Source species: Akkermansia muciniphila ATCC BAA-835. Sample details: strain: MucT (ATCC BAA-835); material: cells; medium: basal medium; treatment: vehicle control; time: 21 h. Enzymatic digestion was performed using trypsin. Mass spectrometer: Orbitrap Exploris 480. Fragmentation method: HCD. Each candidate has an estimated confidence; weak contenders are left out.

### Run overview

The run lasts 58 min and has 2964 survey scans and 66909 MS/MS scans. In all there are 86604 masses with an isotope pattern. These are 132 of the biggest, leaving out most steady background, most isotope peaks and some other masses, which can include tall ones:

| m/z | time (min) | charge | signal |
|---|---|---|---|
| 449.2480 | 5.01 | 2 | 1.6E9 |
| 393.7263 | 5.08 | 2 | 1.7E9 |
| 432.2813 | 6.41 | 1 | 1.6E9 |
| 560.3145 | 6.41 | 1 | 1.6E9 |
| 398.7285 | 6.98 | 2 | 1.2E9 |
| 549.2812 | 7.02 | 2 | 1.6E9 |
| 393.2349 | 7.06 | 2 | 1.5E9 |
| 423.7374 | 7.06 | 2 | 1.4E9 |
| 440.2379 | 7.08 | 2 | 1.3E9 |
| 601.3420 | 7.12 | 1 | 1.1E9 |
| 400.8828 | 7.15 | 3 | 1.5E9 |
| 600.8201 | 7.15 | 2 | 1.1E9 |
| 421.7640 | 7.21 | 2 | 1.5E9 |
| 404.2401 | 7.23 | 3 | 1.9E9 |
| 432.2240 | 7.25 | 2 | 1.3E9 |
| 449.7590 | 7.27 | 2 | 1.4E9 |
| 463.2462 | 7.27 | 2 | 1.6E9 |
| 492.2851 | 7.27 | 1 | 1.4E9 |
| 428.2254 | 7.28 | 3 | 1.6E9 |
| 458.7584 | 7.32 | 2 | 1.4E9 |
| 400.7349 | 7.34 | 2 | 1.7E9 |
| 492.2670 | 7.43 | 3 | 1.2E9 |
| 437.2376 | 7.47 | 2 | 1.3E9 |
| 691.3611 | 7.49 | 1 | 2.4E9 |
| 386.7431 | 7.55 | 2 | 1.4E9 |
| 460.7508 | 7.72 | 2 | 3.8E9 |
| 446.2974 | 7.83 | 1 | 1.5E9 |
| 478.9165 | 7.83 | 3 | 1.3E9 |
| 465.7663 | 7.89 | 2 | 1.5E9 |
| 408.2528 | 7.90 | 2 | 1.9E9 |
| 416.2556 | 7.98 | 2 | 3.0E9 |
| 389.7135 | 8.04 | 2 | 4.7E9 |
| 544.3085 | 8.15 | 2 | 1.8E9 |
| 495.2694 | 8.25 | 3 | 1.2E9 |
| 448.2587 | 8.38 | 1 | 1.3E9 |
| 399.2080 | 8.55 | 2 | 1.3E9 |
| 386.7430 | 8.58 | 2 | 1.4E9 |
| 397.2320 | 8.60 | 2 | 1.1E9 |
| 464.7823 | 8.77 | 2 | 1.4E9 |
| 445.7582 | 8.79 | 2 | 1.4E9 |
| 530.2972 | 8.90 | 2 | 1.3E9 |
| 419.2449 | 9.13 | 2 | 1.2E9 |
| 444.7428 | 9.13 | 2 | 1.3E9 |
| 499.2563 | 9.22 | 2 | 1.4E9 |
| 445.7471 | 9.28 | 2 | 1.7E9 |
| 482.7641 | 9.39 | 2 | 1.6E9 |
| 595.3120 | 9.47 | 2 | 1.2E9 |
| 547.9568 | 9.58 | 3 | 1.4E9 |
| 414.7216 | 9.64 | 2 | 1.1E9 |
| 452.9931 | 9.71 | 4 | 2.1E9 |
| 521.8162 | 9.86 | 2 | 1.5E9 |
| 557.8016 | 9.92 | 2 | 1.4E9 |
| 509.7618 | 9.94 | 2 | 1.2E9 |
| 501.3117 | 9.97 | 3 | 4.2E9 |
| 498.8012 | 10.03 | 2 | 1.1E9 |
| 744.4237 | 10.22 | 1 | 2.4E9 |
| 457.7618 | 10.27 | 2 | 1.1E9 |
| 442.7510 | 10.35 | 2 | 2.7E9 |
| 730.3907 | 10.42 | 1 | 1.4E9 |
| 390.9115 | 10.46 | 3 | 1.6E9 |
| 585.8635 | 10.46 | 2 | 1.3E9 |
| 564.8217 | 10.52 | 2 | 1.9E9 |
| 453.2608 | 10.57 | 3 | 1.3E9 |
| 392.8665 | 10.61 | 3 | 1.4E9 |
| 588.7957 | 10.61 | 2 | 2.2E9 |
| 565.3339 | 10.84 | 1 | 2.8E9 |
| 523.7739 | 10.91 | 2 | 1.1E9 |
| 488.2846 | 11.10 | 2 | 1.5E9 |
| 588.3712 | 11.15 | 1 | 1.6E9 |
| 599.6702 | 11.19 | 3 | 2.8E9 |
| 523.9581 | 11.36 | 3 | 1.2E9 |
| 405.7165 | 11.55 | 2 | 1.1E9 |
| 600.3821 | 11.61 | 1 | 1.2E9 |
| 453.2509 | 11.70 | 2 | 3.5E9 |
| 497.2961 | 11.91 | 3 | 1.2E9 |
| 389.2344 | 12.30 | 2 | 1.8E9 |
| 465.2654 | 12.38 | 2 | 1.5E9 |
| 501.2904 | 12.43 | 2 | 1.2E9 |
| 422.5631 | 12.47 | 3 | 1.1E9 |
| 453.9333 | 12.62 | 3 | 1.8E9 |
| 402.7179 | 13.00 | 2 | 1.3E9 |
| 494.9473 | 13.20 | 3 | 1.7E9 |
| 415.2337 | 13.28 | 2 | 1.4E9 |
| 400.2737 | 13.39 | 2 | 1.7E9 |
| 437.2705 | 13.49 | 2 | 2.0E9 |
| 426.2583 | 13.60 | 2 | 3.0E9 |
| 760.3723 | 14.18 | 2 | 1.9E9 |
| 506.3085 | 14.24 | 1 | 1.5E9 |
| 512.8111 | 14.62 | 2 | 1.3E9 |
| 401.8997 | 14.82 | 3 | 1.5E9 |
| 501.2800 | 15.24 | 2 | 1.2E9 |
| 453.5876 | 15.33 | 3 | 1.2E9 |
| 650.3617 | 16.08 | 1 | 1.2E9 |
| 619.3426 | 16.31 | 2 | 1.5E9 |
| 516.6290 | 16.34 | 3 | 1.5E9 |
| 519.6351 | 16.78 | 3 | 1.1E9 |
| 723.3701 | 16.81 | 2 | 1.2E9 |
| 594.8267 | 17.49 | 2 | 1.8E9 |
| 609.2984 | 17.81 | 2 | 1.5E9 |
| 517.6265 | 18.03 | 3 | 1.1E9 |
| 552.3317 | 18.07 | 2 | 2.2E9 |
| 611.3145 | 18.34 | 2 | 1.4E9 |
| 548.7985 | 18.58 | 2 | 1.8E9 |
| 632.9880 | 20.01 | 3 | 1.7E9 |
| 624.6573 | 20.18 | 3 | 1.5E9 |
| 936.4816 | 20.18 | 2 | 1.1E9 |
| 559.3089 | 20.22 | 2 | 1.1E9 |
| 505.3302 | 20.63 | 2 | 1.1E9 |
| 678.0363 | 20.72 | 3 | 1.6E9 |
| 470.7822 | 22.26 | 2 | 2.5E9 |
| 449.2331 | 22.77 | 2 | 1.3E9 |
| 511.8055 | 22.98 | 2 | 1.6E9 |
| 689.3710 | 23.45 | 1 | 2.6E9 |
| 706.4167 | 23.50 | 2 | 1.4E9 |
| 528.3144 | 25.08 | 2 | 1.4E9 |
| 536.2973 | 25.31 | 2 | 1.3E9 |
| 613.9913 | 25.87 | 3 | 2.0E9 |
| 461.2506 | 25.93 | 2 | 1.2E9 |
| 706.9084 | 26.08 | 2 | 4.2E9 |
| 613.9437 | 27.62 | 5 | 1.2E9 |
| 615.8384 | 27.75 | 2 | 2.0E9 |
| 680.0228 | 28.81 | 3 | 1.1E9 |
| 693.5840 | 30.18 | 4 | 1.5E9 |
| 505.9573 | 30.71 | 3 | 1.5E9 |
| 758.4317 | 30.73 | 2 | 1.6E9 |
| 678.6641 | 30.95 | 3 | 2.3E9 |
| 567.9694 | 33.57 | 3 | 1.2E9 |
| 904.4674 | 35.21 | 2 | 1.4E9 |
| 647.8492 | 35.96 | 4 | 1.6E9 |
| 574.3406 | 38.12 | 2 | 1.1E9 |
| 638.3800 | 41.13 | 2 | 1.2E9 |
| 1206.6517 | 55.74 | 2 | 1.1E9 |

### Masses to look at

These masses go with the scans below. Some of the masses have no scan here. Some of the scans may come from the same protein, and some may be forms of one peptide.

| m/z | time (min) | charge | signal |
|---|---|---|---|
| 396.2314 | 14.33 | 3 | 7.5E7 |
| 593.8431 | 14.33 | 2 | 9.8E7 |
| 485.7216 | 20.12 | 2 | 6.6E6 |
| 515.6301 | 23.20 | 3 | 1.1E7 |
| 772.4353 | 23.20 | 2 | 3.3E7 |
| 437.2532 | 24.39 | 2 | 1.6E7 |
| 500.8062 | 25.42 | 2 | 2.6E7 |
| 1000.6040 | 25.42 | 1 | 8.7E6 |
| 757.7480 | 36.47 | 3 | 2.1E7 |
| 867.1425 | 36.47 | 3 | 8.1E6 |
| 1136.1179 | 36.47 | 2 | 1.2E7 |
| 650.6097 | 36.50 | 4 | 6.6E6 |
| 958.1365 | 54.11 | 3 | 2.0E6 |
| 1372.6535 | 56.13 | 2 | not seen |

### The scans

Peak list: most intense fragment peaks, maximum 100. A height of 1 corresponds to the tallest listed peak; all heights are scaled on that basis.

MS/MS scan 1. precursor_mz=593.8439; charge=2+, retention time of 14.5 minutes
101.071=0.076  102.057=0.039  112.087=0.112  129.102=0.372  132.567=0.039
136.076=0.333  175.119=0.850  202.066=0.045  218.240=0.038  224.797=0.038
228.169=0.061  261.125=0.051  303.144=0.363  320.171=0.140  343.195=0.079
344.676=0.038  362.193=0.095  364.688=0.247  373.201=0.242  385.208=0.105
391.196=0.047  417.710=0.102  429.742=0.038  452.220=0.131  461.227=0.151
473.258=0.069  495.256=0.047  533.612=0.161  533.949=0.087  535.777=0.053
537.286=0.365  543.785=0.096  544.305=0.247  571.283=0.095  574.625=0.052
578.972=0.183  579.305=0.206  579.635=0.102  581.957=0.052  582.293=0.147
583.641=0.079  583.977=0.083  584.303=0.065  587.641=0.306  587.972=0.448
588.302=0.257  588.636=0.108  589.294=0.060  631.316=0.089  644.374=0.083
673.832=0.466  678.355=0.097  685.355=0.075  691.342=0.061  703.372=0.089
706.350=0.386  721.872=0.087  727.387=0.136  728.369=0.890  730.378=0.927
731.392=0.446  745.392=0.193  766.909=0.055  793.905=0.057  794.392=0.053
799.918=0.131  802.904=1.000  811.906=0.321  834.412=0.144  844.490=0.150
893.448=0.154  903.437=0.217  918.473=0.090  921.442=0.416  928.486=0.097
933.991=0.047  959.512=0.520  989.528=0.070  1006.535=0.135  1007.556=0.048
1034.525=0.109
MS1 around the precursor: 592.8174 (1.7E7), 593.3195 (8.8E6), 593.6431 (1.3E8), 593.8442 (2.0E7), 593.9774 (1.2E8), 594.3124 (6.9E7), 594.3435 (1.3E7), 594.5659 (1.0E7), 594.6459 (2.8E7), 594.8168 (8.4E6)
Assignments: 112.087 -> immonium R-NH3, 175.119 -> y1, 228.169 -> b2, 343.195 -> b3, 544.305 -> y10^2, 644.374 -> y6, 731.392 -> y7, 844.490 -> y8, 959.512 -> y9
Likeliest peptide: VKDISGLTPTR, probability 99%
From: Polyphosphate kinase (ppk, B2UQN5)
Another precursor seems to contribute: YRLGSEQSIPTRTDR, charge 3, m/z 593.64; its peaks: 320.171 -> b2, 706.350 -> b6, 745.392 -> y6, 834.412 -> b7, 921.442 -> b8, 1034.525 -> b9

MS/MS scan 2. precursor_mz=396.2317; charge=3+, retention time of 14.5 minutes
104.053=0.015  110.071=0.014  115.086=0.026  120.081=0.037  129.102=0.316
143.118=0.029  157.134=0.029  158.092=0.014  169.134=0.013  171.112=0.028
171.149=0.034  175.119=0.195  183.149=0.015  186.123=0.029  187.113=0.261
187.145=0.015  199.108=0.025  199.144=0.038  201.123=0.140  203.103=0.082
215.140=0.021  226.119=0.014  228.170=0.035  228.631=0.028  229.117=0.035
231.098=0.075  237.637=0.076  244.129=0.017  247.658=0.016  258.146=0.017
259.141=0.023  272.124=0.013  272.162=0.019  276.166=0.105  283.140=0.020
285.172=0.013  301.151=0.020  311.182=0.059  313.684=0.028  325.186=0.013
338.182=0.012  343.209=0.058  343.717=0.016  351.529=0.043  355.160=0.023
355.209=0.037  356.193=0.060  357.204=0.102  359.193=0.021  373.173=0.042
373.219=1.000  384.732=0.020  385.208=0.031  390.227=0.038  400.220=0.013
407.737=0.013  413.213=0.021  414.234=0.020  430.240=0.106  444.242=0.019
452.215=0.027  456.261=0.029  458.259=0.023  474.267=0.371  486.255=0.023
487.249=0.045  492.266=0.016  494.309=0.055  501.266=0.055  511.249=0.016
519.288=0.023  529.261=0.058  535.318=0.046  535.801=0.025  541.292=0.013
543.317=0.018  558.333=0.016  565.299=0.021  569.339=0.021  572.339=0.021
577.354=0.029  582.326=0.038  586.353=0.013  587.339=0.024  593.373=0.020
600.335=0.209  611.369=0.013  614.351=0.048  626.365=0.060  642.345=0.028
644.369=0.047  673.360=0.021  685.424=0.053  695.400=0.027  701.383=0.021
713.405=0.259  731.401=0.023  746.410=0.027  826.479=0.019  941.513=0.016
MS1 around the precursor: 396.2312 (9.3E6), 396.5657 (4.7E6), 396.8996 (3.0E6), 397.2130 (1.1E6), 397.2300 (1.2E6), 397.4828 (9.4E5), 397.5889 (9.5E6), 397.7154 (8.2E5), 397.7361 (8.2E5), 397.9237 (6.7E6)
The same neutral mass as scan 1, at another charge and at about the same time. Shared peaks include that scan's b2, y1, y6 and y7.
Assignments: 143.118 -> int GL-CO, 158.092 -> y1-NH3, 171.112 -> int GL, 175.119 -> y1, 187.113 -> y3^2, 187.145 -> int LT-CO, 199.108 -> int TP, 201.123 -> int IS, 215.140 -> int LT, 228.170 -> b2, 228.631 -> y4-H2O^2, 229.117 -> int DI, 237.637 -> y4^2, 244.129 -> int KD, 258.146 -> int ISG, 259.141 -> y2-NH3, 272.162 -> b5^2, 276.166 -> y2, 285.172 -> y5-H2O^2, 313.684 -> y6-H2O^2, 325.186 -> b3-H2O, 355.209 -> y3-H2O, 356.193 -> y3-NH3, 357.204 -> y7-H2O^2, 359.193 -> int SGLT, 373.173 -> int DISG, 373.219 -> y3, 390.227 -> prec-H2O^3, 407.737 -> b8^2, 414.234 -> y8-NH3^2, 444.242 -> int KDIS, 456.261 -> b9^2, 474.267 -> y4, 543.317 -> b5, 569.339 -> y5-H2O, 572.339 -> a6, 582.326 -> b6-H2O, 600.335 -> b6, 626.365 -> y6-H2O, 644.369 -> y6, 731.401 -> y7, 826.479 -> y8-H2O, 941.513 -> y9-H2O
Likeliest peptide: VKDISGLTPTR, probability 98%
From: Polyphosphate kinase (ppk, B2UQN5)

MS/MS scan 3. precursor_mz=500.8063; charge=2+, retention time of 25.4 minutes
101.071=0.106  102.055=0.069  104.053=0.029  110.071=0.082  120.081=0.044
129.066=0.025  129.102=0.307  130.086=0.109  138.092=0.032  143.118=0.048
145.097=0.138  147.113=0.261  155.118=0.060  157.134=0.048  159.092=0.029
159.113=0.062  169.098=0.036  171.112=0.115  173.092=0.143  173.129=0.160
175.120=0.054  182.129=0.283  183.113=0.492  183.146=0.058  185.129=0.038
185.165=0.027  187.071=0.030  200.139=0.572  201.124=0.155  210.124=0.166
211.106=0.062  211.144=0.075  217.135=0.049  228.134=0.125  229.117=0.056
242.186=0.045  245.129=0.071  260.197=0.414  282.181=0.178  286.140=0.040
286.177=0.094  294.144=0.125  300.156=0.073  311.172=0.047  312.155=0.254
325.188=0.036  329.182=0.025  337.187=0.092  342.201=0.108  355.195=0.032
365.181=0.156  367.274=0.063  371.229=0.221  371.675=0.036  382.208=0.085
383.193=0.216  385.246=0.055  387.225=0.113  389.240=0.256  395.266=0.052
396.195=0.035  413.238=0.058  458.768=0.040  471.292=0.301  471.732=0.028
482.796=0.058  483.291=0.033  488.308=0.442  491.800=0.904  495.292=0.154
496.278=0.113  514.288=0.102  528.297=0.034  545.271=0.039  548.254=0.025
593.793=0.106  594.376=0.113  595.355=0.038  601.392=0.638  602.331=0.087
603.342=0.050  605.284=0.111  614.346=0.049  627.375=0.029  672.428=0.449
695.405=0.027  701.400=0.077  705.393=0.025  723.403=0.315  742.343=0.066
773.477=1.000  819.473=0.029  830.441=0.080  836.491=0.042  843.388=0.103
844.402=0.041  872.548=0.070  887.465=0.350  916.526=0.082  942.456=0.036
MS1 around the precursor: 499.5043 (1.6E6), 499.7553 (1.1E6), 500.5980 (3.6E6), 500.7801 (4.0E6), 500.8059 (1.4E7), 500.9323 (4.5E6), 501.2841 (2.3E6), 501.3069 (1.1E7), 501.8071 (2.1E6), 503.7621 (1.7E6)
Assignments: 101.071 -> a1, 102.055 -> immonium E, 129.102 -> y1-H2O, 130.086 -> y1-NH3, 145.097 -> int TA-CO, 147.113 -> y1, 157.134 -> int AL-CO, 173.092 -> int TA, 173.129 -> int VT-CO, 183.113 -> int VT-H2O, 185.129 -> int AL, 200.139 -> a2, 201.124 -> int VT, 210.124 -> b2-H2O, 211.106 -> b2-NH3, 228.134 -> b2, 229.117 -> int VE, 242.186 -> y2-H2O, 260.197 -> y2, 286.177 -> int TAL, 311.172 -> b3-H2O, 312.155 -> b3-NH3, 329.182 -> b3, 342.201 -> int LVE, 371.229 -> y3-H2O, 382.208 -> b4-H2O, 383.193 -> b4-NH3, 385.246 -> int VTAL, 389.240 -> y3, 413.238 -> int ALVE, 488.308 -> y4, 491.800 -> prec-H2O^2, 495.292 -> b5-H2O, 496.278 -> b5-NH3, 601.392 -> y5, 672.428 -> y6, 723.403 -> b7-H2O, 773.477 -> y7, 836.491 -> b8-H2O, 872.548 -> y8
Likeliest peptide: QVTALVELK, probability 99%
From: Polyphosphate kinase (ppk, B2UQN5)

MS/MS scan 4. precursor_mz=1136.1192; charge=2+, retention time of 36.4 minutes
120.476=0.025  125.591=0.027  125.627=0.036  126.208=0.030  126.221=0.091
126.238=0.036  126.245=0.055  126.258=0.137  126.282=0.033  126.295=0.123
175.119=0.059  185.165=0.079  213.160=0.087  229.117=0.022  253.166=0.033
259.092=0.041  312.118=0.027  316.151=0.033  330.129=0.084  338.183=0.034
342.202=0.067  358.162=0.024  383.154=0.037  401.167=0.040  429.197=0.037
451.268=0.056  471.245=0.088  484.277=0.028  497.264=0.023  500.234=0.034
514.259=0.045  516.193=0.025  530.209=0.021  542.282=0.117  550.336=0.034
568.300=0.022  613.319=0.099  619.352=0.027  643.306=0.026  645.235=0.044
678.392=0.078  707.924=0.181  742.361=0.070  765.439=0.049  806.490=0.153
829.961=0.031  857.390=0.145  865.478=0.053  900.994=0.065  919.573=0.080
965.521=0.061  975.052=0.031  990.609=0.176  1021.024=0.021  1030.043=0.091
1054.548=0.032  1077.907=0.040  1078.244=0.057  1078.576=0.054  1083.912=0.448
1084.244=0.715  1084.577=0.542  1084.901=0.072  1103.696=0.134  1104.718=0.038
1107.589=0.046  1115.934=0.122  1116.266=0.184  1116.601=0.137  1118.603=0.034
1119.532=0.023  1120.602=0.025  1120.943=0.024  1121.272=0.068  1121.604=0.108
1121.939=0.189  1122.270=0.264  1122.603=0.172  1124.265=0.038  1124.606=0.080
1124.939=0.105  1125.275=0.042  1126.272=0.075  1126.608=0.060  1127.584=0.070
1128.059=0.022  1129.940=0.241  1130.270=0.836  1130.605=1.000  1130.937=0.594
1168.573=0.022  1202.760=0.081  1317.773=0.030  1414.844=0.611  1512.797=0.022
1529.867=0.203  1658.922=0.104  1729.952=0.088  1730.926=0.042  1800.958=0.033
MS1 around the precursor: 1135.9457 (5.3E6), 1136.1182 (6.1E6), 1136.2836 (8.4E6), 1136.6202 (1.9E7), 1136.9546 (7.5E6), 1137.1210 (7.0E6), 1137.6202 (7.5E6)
Assignments: 175.119 -> y1, 185.165 -> a2, 213.160 -> b2, 312.118 -> int EEA-H2O, 330.129 -> int EEA, 338.183 -> y2, 342.202 -> b3, 358.162 -> int VEE, 401.167 -> int EEAA, 429.197 -> int VEEA, 451.268 -> y3, 471.245 -> b4, 542.282 -> b5, 550.336 -> y4, 613.319 -> b6, 678.392 -> y5, 707.924 -> y12^2, 742.361 -> b7, 765.439 -> y13^2, 806.490 -> y6, 829.961 -> y14^2, 857.390 -> b8, 865.478 -> y15^2, 900.994 -> y16^2, 919.573 -> y7, 965.521 -> y17^2, 990.609 -> y8, 1030.043 -> y18^2, 1103.696 -> y9, 1202.760 -> y10, 1414.844 -> y12, 1529.867 -> y13, 1658.922 -> y14, 1729.952 -> y15
Likeliest peptide: LVEEAAEDPDVIAIKQVLYR, probability 99%
From: Polyphosphate kinase (ppk, B2UQN5)

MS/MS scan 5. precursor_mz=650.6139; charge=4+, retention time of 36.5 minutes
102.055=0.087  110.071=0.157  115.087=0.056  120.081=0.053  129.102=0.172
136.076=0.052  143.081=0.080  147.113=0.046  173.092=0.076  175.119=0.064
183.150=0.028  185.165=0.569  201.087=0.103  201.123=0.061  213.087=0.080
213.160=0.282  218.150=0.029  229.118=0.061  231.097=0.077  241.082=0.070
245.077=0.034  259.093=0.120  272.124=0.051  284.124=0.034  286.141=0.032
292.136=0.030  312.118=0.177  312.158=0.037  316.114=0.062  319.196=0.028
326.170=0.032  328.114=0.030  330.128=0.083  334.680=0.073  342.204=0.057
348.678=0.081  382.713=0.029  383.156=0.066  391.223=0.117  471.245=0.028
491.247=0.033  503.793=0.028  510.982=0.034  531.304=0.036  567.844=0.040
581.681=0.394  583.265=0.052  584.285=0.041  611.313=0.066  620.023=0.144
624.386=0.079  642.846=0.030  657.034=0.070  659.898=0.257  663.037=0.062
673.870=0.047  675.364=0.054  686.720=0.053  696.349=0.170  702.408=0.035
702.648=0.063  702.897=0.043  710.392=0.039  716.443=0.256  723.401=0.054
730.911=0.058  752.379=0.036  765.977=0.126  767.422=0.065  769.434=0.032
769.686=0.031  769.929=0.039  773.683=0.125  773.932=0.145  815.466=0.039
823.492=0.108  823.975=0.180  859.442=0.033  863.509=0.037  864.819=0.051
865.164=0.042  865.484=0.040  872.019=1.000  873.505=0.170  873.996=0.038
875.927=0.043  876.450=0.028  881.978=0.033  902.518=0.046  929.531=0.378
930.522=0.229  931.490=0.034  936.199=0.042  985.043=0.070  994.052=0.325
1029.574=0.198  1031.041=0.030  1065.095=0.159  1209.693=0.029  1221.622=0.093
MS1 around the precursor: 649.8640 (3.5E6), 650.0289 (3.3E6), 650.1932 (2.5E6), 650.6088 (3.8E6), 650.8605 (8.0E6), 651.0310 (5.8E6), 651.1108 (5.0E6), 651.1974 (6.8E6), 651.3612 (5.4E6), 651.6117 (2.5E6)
Compared with scan 4, the neutral mass is about 328.20 Da heavier. Shared peaks include that scan's b2, b3, b4 and y1. Shifted by that mass, divided by the ion's charge: that scan's y12^2 to 872.019 (y15^2 here), y13^2 to 929.531 (y16^2 here), y14^2 to 994.052 (y17^2 here), y15^2 to 1029.574 (y18^2 here), y16^2 to 1065.095 (y19^2 here).
Assignments: 102.055 -> immonium E, 115.087 -> int AA-CO, 136.076 -> immonium Y, 143.081 -> int AA, 173.092 -> int TA, 175.119 -> y1, 185.165 -> a2, 201.087 -> int EA, 201.123 -> int VE-CO, 213.087 -> int DP, 213.160 -> b2, 229.118 -> int VE, 231.097 -> int EE-CO, 241.082 -> int EE-H2O, 245.077 -> int ED, 259.093 -> int EE, 272.124 -> int EAA, 312.118 -> int EEA-H2O, 312.158 -> int PDV, 316.114 -> int AED, 328.114 -> int DPD, 330.128 -> int EEA, 342.204 -> b3, 471.245 -> b4, 503.793 -> y8^2, 510.982 -> y13^3, 567.844 -> y9^2, 581.681 -> y15^3, 620.023 -> y16^3, 624.386 -> y10^2, 659.898 -> y11^2, 663.037 -> y17^3, 686.720 -> y18^3, 710.392 -> y19^3, 716.443 -> y12^2, 765.977 -> y13^2, 823.492 -> y14^2, 863.509 -> y15-NH3^2, 872.019 -> y15^2, 929.531 -> y16^2, 985.043 -> y17-H2O^2, 994.052 -> y17^2, 1029.574 -> y18^2, 1065.095 -> y19^2
Likeliest peptide: LVEEAAEDPDVIAIKQVLYRTAR, probability 90%
From: Polyphosphate kinase (ppk, B2UQN5)

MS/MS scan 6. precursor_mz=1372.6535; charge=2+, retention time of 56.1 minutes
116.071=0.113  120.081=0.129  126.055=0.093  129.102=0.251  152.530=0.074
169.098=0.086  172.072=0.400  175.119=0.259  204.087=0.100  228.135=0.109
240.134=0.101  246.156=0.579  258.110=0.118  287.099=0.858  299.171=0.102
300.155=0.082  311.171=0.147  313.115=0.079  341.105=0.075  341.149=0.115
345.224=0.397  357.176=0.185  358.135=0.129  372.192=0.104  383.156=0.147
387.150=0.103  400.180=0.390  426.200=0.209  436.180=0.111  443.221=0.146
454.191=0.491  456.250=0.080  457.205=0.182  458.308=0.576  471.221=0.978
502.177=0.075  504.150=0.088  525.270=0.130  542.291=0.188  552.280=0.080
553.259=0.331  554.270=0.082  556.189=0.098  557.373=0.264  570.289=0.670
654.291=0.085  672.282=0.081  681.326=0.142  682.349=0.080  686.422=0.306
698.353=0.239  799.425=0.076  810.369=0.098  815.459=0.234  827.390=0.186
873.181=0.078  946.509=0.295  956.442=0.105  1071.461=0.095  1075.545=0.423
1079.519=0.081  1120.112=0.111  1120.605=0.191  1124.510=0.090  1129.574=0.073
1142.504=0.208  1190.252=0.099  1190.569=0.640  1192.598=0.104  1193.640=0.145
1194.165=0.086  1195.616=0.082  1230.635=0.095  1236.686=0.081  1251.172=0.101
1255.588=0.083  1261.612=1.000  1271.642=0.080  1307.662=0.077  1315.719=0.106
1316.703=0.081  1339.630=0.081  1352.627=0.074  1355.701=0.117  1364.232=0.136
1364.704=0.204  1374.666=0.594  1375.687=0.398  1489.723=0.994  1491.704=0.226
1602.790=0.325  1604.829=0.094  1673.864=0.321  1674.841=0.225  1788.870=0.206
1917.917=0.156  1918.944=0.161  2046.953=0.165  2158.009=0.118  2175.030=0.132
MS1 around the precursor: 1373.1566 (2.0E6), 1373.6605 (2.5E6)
Assignments: 172.072 -> b2, 175.119 -> y1, 228.135 -> int VQ, 246.156 -> y2, 258.110 -> int QE, 287.099 -> b3, 299.171 -> int AVQ, 300.155 -> int DIA, 345.224 -> y3, 357.176 -> int VQE, 383.156 -> b4-NH3, 387.150 -> int QEE, 400.180 -> b4, 454.191 -> b5-NH3, 458.308 -> y4, 471.221 -> b5, 502.177 -> int QEED, 542.291 -> a6, 552.280 -> b6-H2O, 553.259 -> b6-NH3, 557.373 -> y5, 570.289 -> b6, 681.326 -> b7-NH3, 686.422 -> y6, 698.353 -> b7, 810.369 -> b8-NH3, 815.459 -> y7, 827.390 -> b8, 946.509 -> y8, 956.442 -> b9, 1071.461 -> b10, 1075.545 -> y9, 1142.504 -> b11, 1190.569 -> y10, 1255.588 -> b12, 1261.612 -> y11, 1489.723 -> y13, 1602.790 -> y14, 1673.864 -> y15, 1788.870 -> y16, 1917.917 -> y17, 2046.953 -> y18, 2158.009 -> y19-NH3, 2175.030 -> y19
Likeliest peptide: NGDIAVQEEDALDLADEMEEVLVAR, probability 99%
From: Polyphosphate kinase (ppk, B2UQN5)

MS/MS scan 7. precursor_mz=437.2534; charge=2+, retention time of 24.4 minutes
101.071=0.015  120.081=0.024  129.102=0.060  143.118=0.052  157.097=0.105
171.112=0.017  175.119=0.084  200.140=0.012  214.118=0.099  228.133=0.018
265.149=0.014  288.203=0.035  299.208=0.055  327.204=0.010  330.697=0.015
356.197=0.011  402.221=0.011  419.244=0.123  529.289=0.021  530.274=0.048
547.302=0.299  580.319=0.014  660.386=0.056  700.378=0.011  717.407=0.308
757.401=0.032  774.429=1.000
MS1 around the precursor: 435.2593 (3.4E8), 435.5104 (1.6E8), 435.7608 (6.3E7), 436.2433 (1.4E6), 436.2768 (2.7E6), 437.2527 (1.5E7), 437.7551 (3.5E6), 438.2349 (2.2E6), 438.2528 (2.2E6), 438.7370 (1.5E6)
Assignments: 101.071 -> immonium Q, 129.102 -> a2, 143.118 -> int GL-CO, 157.097 -> b2, 171.112 -> int GL, 175.119 -> y1, 214.118 -> b3, 228.133 -> int GGL, 288.203 -> y2, 299.208 -> a4, 327.204 -> b4, 330.697 -> y5^2, 402.221 -> y3-NH3, 419.244 -> y3, 529.289 -> y4-H2O, 530.274 -> y4-NH3, 547.302 -> y4, 660.386 -> y5, 700.378 -> y6-NH3, 717.407 -> y6, 757.401 -> y7-NH3, 774.429 -> y7
Likeliest peptide: VGGLQMLR, probability 99%
From: Polyphosphate kinase (ppk, B2UQN5)

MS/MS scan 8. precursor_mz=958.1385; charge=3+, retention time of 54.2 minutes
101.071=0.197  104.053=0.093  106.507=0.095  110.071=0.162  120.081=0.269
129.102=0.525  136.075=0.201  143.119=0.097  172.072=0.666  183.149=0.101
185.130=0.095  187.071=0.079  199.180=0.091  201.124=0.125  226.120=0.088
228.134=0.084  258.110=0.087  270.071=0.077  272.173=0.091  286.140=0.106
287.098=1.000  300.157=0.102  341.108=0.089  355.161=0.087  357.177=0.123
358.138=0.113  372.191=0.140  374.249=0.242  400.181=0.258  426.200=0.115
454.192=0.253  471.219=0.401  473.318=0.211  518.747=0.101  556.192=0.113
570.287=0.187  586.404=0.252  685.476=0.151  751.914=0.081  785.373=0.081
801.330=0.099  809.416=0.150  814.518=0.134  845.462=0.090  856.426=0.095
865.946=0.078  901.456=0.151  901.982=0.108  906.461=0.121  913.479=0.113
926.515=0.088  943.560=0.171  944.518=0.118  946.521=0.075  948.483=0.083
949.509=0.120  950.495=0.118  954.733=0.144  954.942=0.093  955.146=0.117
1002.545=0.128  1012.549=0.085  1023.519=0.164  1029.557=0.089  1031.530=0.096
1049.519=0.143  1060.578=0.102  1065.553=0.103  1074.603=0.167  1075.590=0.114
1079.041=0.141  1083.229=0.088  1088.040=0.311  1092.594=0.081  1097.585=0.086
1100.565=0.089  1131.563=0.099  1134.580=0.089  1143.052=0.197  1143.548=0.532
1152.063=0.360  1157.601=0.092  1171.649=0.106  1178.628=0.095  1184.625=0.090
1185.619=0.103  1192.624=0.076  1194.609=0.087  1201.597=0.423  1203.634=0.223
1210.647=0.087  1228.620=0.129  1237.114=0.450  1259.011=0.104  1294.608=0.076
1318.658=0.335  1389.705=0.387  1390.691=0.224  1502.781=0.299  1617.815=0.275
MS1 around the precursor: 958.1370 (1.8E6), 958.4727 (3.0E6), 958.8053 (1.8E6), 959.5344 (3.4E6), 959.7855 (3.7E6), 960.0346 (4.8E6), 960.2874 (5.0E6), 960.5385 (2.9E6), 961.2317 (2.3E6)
Against scan 6, the neutral mass is about 128.10 Da heavier. Recurring here: that scan's b2, b3, b4, b5 and b6. Shifted by that mass: that scan's y2 to 374.249 (y3 here), y3 to 473.318 (y4 here), y4 to 586.404 (y5 here), y5 to 685.476 (y6 here), y6 to 814.518 (y7 here).
Assignments: 101.071 -> immonium Q, 104.053 -> immonium M, 129.102 -> y1-H2O, 172.072 -> b2, 185.130 -> int IA, 187.071 -> int DA, 228.134 -> int VQ, 258.110 -> int QE, 270.071 -> b3-NH3, 286.140 -> int GDI, 287.098 -> b3, 300.157 -> int DIA, 357.177 -> int VQE, 372.191 -> a4, 374.249 -> y3, 400.181 -> b4, 454.192 -> b5-NH3, 471.219 -> b5, 473.318 -> y4, 570.287 -> b6, 586.404 -> y5, 685.476 -> y6, 809.416 -> y14^2, 814.518 -> y7, 865.946 -> y15^2, 901.456 -> y16^2, 926.515 -> y8-NH3, 943.560 -> y8, 1023.519 -> y18^2, 1074.603 -> y9, 1079.041 -> y19-H2O^2, 1088.040 -> y19^2, 1143.052 -> y20-H2O^2, 1143.548 -> y20-NH3^2, 1152.063 -> y20^2, 1185.619 -> y10-H2O, 1201.597 -> y21^2, 1203.634 -> y10, 1228.620 -> y22-NH3^2, 1237.114 -> y22^2, 1318.658 -> y11, 1389.705 -> y12, 1502.781 -> y13, 1617.815 -> y14
Likeliest peptide: NGDIAVQEEDALDLADEMEEVLVARK, probability 99%
From: Polyphosphate kinase (ppk, B2UQN5)

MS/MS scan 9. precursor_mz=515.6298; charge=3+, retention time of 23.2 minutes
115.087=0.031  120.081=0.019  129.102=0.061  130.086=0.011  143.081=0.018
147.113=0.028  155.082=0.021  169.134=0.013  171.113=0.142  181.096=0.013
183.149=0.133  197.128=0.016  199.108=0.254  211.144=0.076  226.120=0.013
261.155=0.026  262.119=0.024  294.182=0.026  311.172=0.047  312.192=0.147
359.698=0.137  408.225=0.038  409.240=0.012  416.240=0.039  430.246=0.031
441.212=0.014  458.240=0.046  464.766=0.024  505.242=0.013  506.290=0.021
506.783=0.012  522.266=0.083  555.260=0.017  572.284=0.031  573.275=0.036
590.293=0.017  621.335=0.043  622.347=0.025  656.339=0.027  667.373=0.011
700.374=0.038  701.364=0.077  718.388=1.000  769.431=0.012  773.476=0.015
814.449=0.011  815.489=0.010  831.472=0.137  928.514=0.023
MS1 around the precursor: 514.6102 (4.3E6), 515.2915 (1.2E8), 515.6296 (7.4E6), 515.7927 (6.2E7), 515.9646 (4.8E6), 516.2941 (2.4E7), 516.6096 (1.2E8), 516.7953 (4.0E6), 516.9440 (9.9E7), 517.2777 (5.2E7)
Assignments: 115.087 -> a2, 129.102 -> y1-H2O, 130.086 -> y1-NH3, 143.081 -> b2, 147.113 -> y1, 773.476 -> y7
Likeliest peptide: AAESGKQVTALVELK picked at isotope +1, probability 60%
From: Polyphosphate kinase (ppk, B2UQN5), if the peptide is right

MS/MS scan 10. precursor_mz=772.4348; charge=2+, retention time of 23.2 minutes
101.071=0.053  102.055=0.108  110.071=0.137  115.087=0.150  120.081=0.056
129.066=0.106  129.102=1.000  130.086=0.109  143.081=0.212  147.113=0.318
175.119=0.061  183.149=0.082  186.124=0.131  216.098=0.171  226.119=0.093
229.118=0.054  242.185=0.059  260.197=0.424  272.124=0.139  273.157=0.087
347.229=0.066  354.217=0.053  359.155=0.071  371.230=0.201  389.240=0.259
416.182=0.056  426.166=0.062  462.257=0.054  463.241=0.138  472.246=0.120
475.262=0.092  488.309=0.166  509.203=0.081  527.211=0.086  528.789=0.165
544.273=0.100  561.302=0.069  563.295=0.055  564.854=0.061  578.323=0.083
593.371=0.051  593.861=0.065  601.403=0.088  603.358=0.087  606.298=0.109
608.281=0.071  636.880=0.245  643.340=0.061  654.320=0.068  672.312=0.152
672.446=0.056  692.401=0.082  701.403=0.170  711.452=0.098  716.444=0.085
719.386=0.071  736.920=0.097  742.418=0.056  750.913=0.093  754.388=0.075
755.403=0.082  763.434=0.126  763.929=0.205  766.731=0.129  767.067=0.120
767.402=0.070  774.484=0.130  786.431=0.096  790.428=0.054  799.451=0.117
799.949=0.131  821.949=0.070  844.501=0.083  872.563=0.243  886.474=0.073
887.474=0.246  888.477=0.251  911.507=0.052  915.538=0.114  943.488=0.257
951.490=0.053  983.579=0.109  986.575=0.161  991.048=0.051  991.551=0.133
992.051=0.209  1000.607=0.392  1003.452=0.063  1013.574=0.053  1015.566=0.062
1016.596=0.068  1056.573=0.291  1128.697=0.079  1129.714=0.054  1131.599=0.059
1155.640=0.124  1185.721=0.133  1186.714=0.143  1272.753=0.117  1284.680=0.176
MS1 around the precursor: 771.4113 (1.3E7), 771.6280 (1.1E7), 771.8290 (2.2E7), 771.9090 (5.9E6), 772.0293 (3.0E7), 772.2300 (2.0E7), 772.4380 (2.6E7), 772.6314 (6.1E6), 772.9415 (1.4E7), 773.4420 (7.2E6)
Against scan 3, this peptide measures about 543.26 Da heavier. The peaks in common include scan 3's y1, y2, y3 and y4.
Assignments: 101.071 -> immonium Q, 102.055 -> immonium E, 115.087 -> a2, 129.102 -> y1-H2O, 130.086 -> y1-NH3, 143.081 -> b2, 147.113 -> y1, 186.124 -> int GK, 229.118 -> int VE, 242.185 -> y2-H2O, 260.197 -> y2, 272.124 -> b3, 273.157 -> int SGK, 359.155 -> b4, 371.230 -> y3-H2O, 389.240 -> y3, 416.182 -> b5, 463.241 -> b10-H2O^2, 472.246 -> b10^2, 488.309 -> y4, 528.789 -> b11^2, 544.273 -> b6, 564.854 -> y10^2, 578.323 -> b12^2, 636.880 -> y12^2, 654.320 -> b7-H2O, 692.401 -> y13-H2O^2, 701.403 -> y13^2, 736.920 -> y14^2, 763.434 -> prec-H2O^2, 763.929 -> prec-NH3^2, 943.488 -> b10, 983.579 -> y9-NH3, 1000.607 -> y9, 1056.573 -> b11, 1128.697 -> y10, 1155.640 -> b12, 1185.721 -> y11, 1186.714 -> y11 M+1, 1272.753 -> y12, 1284.680 -> b13
Likeliest peptide: AAESGKQVTALVELK, probability 90%
From: Polyphosphate kinase (ppk, B2UQN5)
Another precursor seems to contribute: TNPLHKWKDSQPLTVKPSSLPQKLDKPALGPNYR, charge 5, m/z 771.63; its peaks: 175.119 -> y1, 216.098 -> b2, 563.295 -> b5, 606.298 -> y5, 719.386 -> y6, 887.474 -> y8, 1015.566 -> y9

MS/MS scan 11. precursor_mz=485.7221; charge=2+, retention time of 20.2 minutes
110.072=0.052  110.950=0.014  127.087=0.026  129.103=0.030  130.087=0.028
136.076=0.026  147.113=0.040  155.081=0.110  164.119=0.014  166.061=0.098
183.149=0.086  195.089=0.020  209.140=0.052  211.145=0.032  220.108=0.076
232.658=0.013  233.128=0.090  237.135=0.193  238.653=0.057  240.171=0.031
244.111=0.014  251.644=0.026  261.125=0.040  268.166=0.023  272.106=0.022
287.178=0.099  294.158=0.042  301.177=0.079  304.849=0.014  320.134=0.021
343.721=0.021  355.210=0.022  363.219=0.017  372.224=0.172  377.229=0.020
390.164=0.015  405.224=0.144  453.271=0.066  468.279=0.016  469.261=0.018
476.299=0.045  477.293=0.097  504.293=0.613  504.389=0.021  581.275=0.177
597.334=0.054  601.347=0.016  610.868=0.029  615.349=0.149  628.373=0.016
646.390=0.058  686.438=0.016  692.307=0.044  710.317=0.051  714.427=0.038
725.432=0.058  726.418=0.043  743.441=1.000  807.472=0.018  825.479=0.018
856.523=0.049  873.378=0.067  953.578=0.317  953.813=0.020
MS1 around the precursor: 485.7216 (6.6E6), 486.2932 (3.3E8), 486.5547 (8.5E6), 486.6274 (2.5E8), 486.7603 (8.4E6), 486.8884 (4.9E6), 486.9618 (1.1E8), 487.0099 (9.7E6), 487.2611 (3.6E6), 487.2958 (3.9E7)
Assignments: 136.076 -> immonium Y, 233.128 -> a2, 261.125 -> b2, 390.164 -> b3, 581.275 -> y4, 692.307 -> y5-H2O, 710.317 -> y5
Likeliest peptide: M[Oxidation]IEDQYR, probability 65%
From: Polyphosphate kinase (ppk, B2UQN5), if the peptide is right
Another precursor seems to contribute: VHGPIPLPTRIEK, charge 3, m/z 486.29; its peaks: 147.113 -> y1, 237.135 -> b2, 294.158 -> b3, 504.293 -> b5, 601.347 -> b6, 646.390 -> y5, 714.427 -> b7, 743.441 -> y6, 856.523 -> y7, 953.578 -> y8

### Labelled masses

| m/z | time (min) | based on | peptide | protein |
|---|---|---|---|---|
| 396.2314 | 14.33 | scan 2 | VKDISGLTPTR | ppk |
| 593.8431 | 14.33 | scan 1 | VKDISGLTPTR | ppk |
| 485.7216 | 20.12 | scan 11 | M[Oxidation]IEDQYR (uncertain) | ppk, if the peptide is right |
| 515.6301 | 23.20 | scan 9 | AAESGKQVTALVELK picked at isotope +1 (uncertain) | ppk, if the peptide is right |
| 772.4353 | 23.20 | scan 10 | AAESGKQVTALVELK | ppk |
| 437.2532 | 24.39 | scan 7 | VGGLQMLR | ppk |
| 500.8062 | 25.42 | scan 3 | QVTALVELK | ppk |
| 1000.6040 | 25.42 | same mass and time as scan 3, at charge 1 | QVTALVELK | ppk |
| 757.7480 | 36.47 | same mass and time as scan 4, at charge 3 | LVEEAAEDPDVIAIKQVLYR | ppk |
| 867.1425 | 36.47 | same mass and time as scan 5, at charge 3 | LVEEAAEDPDVIAIKQVLYRTAR | ppk |
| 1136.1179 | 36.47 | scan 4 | LVEEAAEDPDVIAIKQVLYR | ppk |
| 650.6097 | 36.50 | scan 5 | LVEEAAEDPDVIAIKQVLYRTAR | ppk |
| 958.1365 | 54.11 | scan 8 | NGDIAVQEEDALDLADEMEEVLVARK | ppk |
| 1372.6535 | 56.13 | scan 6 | NGDIAVQEEDALDLADEMEEVLVAR | ppk |

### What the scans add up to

- Scans 1, 2, 3, 4, 5, 6, 7, 8 and 10: 8 peptides of Polyphosphate kinase (ppk, B2UQN5). These scans cover residues 52-59, 65-75, 224-249, 348-370 and 381-395 of its 695 residues. Scans 9 and 11 may belong here too.